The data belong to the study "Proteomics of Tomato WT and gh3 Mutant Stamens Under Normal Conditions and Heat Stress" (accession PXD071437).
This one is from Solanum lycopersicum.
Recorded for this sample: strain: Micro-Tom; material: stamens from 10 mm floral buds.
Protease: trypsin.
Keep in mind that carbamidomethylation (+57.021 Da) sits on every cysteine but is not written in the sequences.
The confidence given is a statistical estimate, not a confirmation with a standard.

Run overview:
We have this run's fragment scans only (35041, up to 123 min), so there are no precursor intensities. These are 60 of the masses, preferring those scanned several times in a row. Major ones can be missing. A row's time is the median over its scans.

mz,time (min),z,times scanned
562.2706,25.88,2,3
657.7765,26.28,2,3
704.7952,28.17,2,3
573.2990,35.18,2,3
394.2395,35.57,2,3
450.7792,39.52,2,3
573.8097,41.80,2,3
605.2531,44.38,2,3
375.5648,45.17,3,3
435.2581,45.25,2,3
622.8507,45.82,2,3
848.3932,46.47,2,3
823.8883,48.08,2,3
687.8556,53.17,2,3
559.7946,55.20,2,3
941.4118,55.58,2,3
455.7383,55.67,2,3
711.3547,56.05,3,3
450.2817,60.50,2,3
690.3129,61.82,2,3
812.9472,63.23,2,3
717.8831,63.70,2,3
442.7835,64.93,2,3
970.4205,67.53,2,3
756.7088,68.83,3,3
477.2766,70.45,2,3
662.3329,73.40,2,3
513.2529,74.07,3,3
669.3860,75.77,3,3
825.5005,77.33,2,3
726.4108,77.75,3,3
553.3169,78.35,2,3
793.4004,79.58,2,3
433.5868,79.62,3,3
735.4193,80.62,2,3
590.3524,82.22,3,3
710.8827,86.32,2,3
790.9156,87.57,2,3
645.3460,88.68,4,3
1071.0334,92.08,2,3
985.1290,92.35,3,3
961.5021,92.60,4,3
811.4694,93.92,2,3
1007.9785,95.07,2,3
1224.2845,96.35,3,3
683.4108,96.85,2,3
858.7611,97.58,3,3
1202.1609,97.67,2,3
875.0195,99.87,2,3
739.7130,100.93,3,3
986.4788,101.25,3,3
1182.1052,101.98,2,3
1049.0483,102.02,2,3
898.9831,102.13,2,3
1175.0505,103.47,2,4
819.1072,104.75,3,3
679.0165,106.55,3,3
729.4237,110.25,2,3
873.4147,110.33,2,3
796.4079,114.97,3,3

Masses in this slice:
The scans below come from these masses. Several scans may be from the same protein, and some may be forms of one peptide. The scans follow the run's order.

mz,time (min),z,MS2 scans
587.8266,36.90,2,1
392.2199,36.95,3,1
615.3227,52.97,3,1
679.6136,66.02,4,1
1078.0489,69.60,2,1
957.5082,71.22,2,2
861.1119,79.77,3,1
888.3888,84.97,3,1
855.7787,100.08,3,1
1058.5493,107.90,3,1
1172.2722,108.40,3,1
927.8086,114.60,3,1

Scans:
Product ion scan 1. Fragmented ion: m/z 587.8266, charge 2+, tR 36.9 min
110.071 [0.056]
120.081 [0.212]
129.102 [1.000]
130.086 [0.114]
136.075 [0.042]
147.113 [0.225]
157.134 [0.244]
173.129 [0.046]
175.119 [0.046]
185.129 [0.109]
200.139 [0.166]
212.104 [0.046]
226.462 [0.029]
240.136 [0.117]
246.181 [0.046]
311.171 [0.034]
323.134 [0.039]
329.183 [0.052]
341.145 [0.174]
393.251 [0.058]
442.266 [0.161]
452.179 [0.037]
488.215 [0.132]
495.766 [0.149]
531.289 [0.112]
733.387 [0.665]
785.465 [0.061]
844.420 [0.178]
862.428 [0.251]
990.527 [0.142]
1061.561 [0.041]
Call: LAKEPNEFVK - 99%
Interpreted peaks: [(147.113, "y1"), (246.181, "y2"), (393.251, "y3"), (733.387, "y6"), (862.428, "y7"), (990.527, "y8"), (495.766, "y8^2"), (1061.561, "y9"), (531.289, "y9^2"), (185.129, "b2"), (442.266, "b4"), (129.102, "y1-18"), (130.086, "y1-17"), (844.420, "y7-18"), (157.134, "a2"), (200.139, "AK internal"), (212.104, "PN internal"), (311.171, "AKE-18 internal"), (323.134, "EPN-18 internal"), (329.183, "AKE internal"), (341.145, "EPN internal"), (488.215, "PNEF internal"), (120.081, "Imm-F")]

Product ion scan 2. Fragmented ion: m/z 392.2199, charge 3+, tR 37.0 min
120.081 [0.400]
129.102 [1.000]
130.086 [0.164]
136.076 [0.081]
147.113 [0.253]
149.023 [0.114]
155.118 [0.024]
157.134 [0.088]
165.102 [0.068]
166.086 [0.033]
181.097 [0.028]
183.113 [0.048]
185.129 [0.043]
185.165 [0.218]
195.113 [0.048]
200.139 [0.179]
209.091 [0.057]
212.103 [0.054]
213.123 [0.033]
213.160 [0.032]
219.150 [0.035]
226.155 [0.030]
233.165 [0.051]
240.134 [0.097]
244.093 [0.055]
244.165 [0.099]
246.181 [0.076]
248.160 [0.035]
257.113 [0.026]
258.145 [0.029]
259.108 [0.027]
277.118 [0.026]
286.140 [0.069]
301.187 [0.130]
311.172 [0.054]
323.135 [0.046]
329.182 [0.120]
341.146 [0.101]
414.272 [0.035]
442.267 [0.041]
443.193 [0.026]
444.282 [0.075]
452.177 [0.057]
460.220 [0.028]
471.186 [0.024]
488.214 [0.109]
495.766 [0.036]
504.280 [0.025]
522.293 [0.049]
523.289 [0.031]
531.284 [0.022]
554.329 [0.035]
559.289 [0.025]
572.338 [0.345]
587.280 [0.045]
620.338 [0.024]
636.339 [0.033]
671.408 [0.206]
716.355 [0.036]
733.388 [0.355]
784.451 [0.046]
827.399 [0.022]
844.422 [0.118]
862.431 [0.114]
Same neutral mass as scan 1, at another charge and at about the same time. Recurring here: that scan's b2, b4, y1, y2, y6, y7, y8^2 and y9^2.
Call: LAKEPNEFVK - 99%
Interpreted peaks: [(147.113, "y1"), (246.181, "y2"), (522.293, "y4"), (636.339, "y5"), (733.388, "y6"), (862.431, "y7"), (495.766, "y8^2"), (531.284, "y9^2"), (185.129, "b2"), (442.267, "b4"), (129.102, "y1-18"), (130.086, "y1-17"), (504.280, "y4-18"), (716.355, "y6-17"), (844.422, "y7-18"), (213.123, "b4-17^2"), (157.134, "a2"), (311.172, "AKE-18 internal"), (323.135, "EPN-18 internal"), (329.182, "AKE internal"), (341.146, "EPN internal"), (488.214, "PNEF internal"), (587.280, "PNEFV internal"), (120.081, "Imm-F")]
Looks chimeric with: IVGTLGPK (2+), giving b2 213.160, y2 244.165, y3 301.187, y4 414.272, y6 572.338, y7 671.408

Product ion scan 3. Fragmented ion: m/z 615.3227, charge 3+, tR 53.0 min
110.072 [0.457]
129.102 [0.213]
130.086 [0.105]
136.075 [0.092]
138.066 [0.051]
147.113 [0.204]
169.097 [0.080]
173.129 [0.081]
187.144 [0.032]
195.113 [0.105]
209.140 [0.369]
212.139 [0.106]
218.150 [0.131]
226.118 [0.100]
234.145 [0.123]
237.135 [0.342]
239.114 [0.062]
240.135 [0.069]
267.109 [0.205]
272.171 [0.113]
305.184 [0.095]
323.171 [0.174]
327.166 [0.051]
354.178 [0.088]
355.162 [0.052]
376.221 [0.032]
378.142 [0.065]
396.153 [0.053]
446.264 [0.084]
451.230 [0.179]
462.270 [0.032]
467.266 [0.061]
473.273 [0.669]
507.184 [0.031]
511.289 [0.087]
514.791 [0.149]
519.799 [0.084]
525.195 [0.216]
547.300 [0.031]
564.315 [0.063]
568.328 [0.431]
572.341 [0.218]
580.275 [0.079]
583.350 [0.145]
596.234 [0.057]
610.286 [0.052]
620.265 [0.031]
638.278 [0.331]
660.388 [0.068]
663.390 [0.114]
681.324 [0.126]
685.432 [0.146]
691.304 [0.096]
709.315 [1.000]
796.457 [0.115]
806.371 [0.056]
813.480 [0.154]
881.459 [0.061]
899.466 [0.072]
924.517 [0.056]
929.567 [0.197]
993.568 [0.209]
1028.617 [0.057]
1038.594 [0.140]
Call: HEEELAPPQQIVPAASK - 99%
Interpreted peaks: [(147.113, "y1"), (234.145, "y2"), (305.184, "y3"), (376.221, "y4"), (473.273, "y5"), (572.341, "y6"), (685.432, "y7"), (813.480, "y8"), (1038.594, "y10"), (519.799, "y10^2"), (568.328, "y11^2"), (660.388, "y13^2"), (267.109, "b2"), (396.153, "b3"), (525.195, "b4"), (638.278, "b5"), (709.315, "b6"), (355.162, "b6^2"), (806.371, "b7"), (580.275, "b10^2"), (129.102, "y1-18"), (130.086, "y1-17"), (796.457, "y8-17"), (924.517, "y9-17"), (462.270, "y9-18^2"), (511.289, "y10-17^2"), (378.142, "b3-18"), (507.184, "b4-18"), (620.265, "b5-18"), (691.304, "b6-18"), (239.114, "a2"), (610.286, "a5"), (681.324, "a6"), (169.097, "AP internal"), (195.113, "PP internal"), (226.118, "PQ internal"), (240.135, "PAA internal"), (323.171, "PPQ internal"), (327.166, "PAAS internal"), (354.178, "PQQ internal"), (451.230, "PPQQ internal"), (564.315, "PPQQI internal"), (110.072, "Imm-H")]

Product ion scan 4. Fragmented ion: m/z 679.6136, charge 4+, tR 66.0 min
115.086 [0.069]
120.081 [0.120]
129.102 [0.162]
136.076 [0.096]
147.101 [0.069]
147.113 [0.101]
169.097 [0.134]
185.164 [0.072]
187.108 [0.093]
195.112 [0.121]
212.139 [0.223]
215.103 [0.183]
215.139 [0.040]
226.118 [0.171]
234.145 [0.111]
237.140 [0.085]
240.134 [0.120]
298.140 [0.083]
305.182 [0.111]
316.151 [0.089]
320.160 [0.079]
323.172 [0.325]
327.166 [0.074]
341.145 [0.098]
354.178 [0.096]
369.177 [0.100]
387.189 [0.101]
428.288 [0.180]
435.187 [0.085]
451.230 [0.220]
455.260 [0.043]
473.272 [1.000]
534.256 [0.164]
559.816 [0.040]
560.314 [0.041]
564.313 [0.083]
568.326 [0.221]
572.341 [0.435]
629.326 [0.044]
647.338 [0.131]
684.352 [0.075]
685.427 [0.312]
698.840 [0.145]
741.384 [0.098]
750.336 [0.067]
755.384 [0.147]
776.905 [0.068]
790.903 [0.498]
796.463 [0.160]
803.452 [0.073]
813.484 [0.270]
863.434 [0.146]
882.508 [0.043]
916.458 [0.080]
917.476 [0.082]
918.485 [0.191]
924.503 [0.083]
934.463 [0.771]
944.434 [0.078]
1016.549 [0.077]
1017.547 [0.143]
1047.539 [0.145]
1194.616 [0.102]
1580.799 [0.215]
Compared with scan 3, this peptide measures about 871.48 Da heavier. The peaks in common include scan 3's y1, y2, y3, y5, y6, y7, y8 and y11^2. Shifted by that mass, divided by the ion's charge: that scan's b6 to 1580.799 (b14 here), b6^2 to 790.903 (b14^2 here).
Call: VDTAFIPKHEEELAPPQQIVPAASK - 99%
Interpreted peaks: [(147.113, "y1"), (234.145, "y2"), (305.182, "y3"), (473.272, "y5"), (237.140, "y5^2"), (572.341, "y6"), (685.427, "y7"), (813.484, "y8"), (568.326, "y11^2"), (215.103, "b2"), (316.151, "b3"), (387.189, "b4"), (534.256, "b5"), (647.338, "b6"), (698.840, "b12^2"), (755.384, "b13^2"), (1580.799, "b14"), (790.903, "b14^2"), (129.102, "y1-18"), (455.260, "y5-18"), (796.463, "y8-17"), (559.816, "y11-17^2"), (298.140, "b3-18"), (369.177, "b4-18"), (629.326, "b6-18"), (187.108, "a2"), (169.097, "AP internal"), (195.112, "PP internal"), (226.118, "PQ internal"), (240.134, "PAA internal"), (320.160, "TAF internal"), (323.172, "PPQ internal"), (327.166, "PAAS internal"), (354.178, "PQQ internal"), (435.187, "DTAF internal"), (451.230, "PPQQ internal"), (564.313, "PPQQI internal"), (120.081, "Imm-F"), (560.314, "y11-17^2+i")]

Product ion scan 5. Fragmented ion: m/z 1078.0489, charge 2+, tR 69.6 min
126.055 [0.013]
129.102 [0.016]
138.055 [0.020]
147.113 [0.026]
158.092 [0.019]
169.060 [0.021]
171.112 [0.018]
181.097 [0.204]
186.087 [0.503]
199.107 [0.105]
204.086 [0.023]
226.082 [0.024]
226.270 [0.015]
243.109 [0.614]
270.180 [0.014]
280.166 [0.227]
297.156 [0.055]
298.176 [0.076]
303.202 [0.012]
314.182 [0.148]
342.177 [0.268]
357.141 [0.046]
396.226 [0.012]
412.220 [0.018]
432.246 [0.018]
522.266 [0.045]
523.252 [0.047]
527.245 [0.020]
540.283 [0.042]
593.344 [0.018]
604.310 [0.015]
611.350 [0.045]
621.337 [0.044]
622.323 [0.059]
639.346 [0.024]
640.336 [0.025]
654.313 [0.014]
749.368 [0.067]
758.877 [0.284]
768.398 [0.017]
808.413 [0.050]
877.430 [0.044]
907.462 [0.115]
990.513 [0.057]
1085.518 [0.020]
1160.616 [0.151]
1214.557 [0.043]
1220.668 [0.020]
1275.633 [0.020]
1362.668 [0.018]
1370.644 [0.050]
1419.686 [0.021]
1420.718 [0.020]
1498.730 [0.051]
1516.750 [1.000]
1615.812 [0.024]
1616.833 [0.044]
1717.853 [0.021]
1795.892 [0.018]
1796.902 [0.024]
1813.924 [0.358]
Call: NAGVPTVPGSDGLLQSTEEGVK - 99%
Interpreted peaks: [(147.113, "y1"), (303.202, "y3"), (432.246, "y4"), (749.368, "y7"), (877.430, "y8"), (990.513, "y9"), (1160.616, "y11"), (1275.633, "y12"), (1362.668, "y13"), (1419.686, "y14"), (1516.750, "y15"), (758.877, "y15^2"), (1615.812, "y16"), (808.413, "y16^2"), (1813.924, "y18"), (907.462, "y18^2"), (186.087, "b2"), (243.109, "b3"), (342.177, "b4"), (540.283, "b6"), (639.346, "b7"), (129.102, "y1-18"), (1498.730, "y15-18"), (1795.892, "y18-18"), (1796.902, "y18-17"), (169.060, "b2-17"), (226.082, "b3-17"), (522.266, "b6-18"), (523.252, "b6-17"), (621.337, "b7-18"), (622.323, "b7-17"), (158.092, "a2"), (314.182, "a4"), (611.350, "a7"), (171.112, "GL internal"), (181.097, "PT-18 internal"), (199.107, "PT internal"), (280.166, "VPT-18 internal"), (298.176, "VPT internal"), (357.141, "PGSD internal"), (527.245, "PGSDGL internal")]

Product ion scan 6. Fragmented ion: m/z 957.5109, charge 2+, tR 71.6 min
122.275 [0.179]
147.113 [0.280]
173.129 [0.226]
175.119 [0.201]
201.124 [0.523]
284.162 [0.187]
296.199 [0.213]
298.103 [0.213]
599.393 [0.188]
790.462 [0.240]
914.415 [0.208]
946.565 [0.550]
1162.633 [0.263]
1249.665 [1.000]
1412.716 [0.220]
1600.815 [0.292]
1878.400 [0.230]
Call: LSISTYSDTGVALTSTAVK - 90%
Interpreted peaks: [(147.113, "y1"), (790.462, "y8"), (946.565, "y10"), (1162.633, "y12"), (1249.665, "y13"), (1412.716, "y14"), (1600.815, "y16"), (201.124, "b2"), (296.199, "b3-18"), (173.129, "a2")]

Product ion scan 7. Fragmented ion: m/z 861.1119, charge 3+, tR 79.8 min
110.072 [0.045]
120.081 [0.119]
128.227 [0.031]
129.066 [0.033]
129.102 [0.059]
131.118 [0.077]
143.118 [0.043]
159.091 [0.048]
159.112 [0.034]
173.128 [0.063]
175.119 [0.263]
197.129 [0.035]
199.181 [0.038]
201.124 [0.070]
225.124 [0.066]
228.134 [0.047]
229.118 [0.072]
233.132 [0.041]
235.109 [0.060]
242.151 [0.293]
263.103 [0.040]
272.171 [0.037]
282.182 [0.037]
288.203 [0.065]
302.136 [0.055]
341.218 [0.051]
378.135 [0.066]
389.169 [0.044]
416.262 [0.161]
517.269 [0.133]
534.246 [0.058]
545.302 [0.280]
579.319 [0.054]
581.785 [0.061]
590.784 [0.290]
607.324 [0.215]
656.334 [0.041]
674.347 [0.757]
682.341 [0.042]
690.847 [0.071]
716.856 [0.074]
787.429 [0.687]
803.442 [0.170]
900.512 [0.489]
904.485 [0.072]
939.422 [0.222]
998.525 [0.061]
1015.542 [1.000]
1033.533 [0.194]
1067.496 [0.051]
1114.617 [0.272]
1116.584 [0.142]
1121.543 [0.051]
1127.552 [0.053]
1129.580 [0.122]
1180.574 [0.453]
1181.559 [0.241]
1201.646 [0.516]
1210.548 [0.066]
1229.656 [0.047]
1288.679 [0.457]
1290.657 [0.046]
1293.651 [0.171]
Call: IQVEHPVTEM[+15.9949]ISSVDLIEEQIR - 99%
Interpreted peaks: [(175.119, "y1"), (288.203, "y2"), (416.262, "y3"), (545.302, "y4"), (674.347, "y5"), (787.429, "y6"), (900.512, "y7"), (1015.542, "y8"), (1114.617, "y9"), (1201.646, "y10"), (1288.679, "y11"), (242.151, "b2"), (341.218, "b3"), (607.324, "b5"), (803.442, "b7"), (904.485, "b8"), (1033.533, "b9"), (517.269, "b9^2"), (1180.574, "b10"), (590.784, "b10^2"), (1293.651, "b11"), (690.847, "b12^2"), (656.334, "y5-18"), (998.525, "y8-17"), (225.124, "b2-17"), (581.785, "b10-18^2"), (1229.656, "b11-64"), (682.341, "b12-17^2"), (173.128, "VT-28 internal"), (197.129, "PV internal"), (201.124, "VT internal"), (228.134, "QV internal"), (229.118, "VE internal"), (302.136, "SVD internal"), (378.135, "TEM[+15.9949] internal"), (389.169, "SSVD internal"), (110.072, "Imm-H")]

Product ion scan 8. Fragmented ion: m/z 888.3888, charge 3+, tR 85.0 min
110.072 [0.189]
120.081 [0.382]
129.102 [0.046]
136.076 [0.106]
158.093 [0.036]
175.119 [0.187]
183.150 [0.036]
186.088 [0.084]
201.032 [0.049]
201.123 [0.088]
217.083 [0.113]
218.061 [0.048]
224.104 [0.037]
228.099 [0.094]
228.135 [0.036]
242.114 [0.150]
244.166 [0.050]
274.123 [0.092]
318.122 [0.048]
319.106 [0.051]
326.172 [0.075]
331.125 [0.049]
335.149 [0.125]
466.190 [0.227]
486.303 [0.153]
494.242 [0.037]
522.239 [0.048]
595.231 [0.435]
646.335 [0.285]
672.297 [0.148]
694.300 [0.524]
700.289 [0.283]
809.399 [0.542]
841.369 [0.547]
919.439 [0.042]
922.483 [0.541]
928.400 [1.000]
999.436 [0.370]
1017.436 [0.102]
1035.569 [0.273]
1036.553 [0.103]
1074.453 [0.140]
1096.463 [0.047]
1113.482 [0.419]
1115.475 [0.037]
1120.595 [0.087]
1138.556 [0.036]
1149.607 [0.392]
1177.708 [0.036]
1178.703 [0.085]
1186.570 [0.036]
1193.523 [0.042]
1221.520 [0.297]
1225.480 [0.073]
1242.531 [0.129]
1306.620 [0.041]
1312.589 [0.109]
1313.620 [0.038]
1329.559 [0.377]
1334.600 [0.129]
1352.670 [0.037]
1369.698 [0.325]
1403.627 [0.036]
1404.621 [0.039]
Call: GCTMLHPGYGFLSENASFVEMCR - 99%
Interpreted peaks: [(175.119, "y1"), (335.149, "y2"), (466.190, "y3"), (595.231, "y4"), (694.300, "y5"), (841.369, "y6"), (928.400, "y7"), (999.436, "y8"), (1113.482, "y9"), (1242.531, "y10"), (1329.559, "y11"), (218.061, "b2"), (319.106, "b3"), (700.289, "b6"), (1017.436, "b9"), (1074.453, "b10"), (1221.520, "b11"), (1334.600, "b12"), (158.093, "y1-17"), (318.122, "y2-17"), (1096.463, "y9-17"), (1403.627, "b13-18"), (672.297, "a6"), (1193.523, "a11"), (186.088, "NA internal"), (201.123, "LS internal"), (217.083, "SE internal"), (331.125, "SEN internal"), (110.072, "Imm-H"), (120.081, "Imm-F"), (136.076, "Imm-Y"), (1404.621, "b13-18+i")]

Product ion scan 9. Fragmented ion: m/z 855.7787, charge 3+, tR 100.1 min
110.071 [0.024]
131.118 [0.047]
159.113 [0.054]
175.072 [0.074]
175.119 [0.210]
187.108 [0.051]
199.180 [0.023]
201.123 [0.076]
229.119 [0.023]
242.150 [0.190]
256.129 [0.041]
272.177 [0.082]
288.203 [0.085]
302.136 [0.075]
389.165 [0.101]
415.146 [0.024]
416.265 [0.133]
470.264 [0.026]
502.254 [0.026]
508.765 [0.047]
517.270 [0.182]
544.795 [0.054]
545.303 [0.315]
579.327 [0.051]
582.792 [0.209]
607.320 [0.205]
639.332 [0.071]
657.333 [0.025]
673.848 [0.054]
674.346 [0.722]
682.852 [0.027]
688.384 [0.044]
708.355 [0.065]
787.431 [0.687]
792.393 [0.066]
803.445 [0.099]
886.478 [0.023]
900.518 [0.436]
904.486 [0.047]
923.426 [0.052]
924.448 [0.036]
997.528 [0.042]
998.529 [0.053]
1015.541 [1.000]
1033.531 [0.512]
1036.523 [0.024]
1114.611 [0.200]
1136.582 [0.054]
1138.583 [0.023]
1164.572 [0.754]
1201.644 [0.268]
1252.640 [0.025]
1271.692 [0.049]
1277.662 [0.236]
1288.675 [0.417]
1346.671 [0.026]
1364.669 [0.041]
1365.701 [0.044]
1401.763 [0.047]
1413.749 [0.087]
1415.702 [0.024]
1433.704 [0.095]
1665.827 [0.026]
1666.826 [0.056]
Against scan 7, the neutral mass is about 16.00 Da lighter. The peaks in common include that scan's y4, y5, y6, y7, y8, y9, y10 and y11. Shifted by that mass, divided by the ion's charge: that scan's b10 to 1164.572, b10^2 to 582.792, b11 to 1277.662, b12^2 to 682.852.
Call: IQVEHPVTEMISSVDLIEEQIR - 99%
Interpreted peaks: [(175.119, "y1"), (288.203, "y2"), (416.265, "y3"), (545.303, "y4"), (674.346, "y5"), (787.431, "y6"), (900.518, "y7"), (1015.541, "y8"), (1114.611, "y9"), (1201.644, "y10"), (1288.675, "y11"), (1401.763, "y12"), (242.150, "b2"), (470.264, "b4"), (607.320, "b5"), (803.445, "b7"), (904.486, "b8"), (1033.531, "b9"), (517.270, "b9^2"), (1164.572, "b10"), (582.792, "b10^2"), (1277.662, "b11"), (639.332, "b11^2"), (682.852, "b12^2"), (1665.827, "b15"), (997.528, "y8-18"), (886.478, "b8-18"), (1346.671, "b12-18"), (673.848, "b12-18^2"), (1433.704, "b13-18"), (579.327, "a5"), (1136.582, "a10"), (159.113, "SV-28 internal"), (175.072, "SS internal"), (187.108, "SV internal"), (201.123, "VT internal"), (229.119, "VE internal"), (302.136, "SVD internal"), (389.165, "SSVD internal"), (110.071, "Imm-H"), (998.529, "y8-18+i")]

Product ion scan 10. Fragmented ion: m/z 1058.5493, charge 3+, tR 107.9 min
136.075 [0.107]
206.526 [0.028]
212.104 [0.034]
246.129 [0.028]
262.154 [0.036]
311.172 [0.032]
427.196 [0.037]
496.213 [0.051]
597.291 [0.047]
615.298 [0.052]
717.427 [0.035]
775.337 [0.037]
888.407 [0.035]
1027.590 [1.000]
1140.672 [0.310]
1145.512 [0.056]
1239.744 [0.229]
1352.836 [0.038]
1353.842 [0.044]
Call: LADESVCIGEAPSNQSYLVIPNVLSAAISR - 90%
Interpreted peaks: [(262.154, "y2"), (717.427, "y7"), (1027.590, "y10"), (1140.672, "y11"), (1239.744, "y12"), (1352.836, "y13"), (615.298, "b6"), (775.337, "b7"), (888.407, "b8"), (1145.512, "b11"), (597.291, "b6-18"), (212.104, "PN internal"), (311.172, "PNV internal"), (427.196, "PSNQ internal"), (136.075, "Imm-Y"), (1353.842, "y13+i")]

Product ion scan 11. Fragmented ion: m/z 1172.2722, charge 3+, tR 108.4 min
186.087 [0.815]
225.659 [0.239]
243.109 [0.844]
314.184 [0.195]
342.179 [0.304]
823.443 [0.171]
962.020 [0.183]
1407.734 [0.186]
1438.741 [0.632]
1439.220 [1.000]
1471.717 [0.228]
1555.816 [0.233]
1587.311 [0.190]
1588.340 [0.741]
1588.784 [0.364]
Relative to scan 5, the neutral mass is about 1359.71 Da heavier. Shared peaks include scan 5's b2, b3 and b4. Shifted by that mass, divided by the ion's charge: scan 5's y15^2 to 1438.741 (y27^2 here), y18^2 to 1587.311 (y30^2 here).
Call: NAGVPTVPGSDGLLQSTEEGVKLAEEIGYPVM[+15.9949]IK - 60%; something unlisted - 40%
Interpreted peaks: [(823.443, "y7"), (1438.741, "y27^2"), (1587.311, "y30^2"), (186.087, "b2"), (243.109, "b3"), (342.179, "b4"), (314.184, "a4")]

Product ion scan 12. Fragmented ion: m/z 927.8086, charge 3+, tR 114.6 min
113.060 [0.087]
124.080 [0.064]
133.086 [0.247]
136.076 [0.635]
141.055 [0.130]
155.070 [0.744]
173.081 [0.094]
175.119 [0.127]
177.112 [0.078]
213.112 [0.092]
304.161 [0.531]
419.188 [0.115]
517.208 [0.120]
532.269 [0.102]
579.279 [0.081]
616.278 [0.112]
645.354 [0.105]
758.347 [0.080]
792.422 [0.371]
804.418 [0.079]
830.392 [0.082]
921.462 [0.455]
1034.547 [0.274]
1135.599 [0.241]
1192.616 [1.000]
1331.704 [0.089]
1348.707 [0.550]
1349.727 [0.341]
Call: AMGDAAVAAAASIGYIGVGTIEFLLDER - 99%
Interpreted peaks: [(175.119, "y1"), (304.161, "y2"), (419.188, "y3"), (532.269, "y4"), (645.354, "y5"), (792.422, "y6"), (921.462, "y7"), (1034.547, "y8"), (1135.599, "y9"), (1192.616, "y10"), (1348.707, "y12"), (517.208, "b6"), (616.278, "b7"), (758.347, "b9"), (804.418, "y14-17^2"), (136.076, "Imm-Y")]

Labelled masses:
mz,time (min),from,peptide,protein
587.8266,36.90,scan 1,LAKEPNEFVK,biotin carboxylase (A0A3Q7ES85)
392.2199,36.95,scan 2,LAKEPNEFVK,biotin carboxylase (A0A3Q7ES85)
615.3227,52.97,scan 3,HEEELAPPQQIVPAASK,biotin carboxylase (A0A3Q7ES85)
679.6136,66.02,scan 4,VDTAFIPKHEEELAPPQQIVPAASK,biotin carboxylase (A0A3Q7ES85)
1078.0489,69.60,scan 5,NAGVPTVPGSDGLLQSTEEGVK,biotin carboxylase (A0A3Q7ES85)
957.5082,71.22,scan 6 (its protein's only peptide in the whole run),LSISTYSDTGVALTSTAVK,Voltage-dependent anion-selective channel protein (A0A3Q7FD36) (rests on one peptide)
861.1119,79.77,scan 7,IQVEHPVTEM[+15.9949]ISSVDLIEEQIR,biotin carboxylase (A0A3Q7ES85)
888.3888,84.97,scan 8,GCTMLHPGYGFLSENASFVEMCR,biotin carboxylase (A0A3Q7ES85)
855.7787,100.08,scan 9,IQVEHPVTEMISSVDLIEEQIR,biotin carboxylase (A0A3Q7ES85)
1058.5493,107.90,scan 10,LADESVCIGEAPSNQSYLVIPNVLSAAISR,biotin carboxylase (A0A3Q7ES85)
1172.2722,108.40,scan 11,NAGVPTVPGSDGLLQSTEEGVKLAEEIGYPVM[+15.9949]IK (uncertain),"biotin carboxylase (A0A3Q7ES85), if the peptide is right"
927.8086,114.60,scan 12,AMGDAAVAAAASIGYIGVGTIEFLLDER,biotin carboxylase (A0A3Q7ES85)

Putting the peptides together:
- Scans 1, 2, 3, 4, 5, 7, 8, 9, 10 and 12: 8 peptides of biotin carboxylase (A0A3Q7ES85). These scans cover residues 767-819, 848-869, 893-902, 977-1004, 1016-1037 and 1159-1183 of its 1190 residues. Scan 11 may belong here too.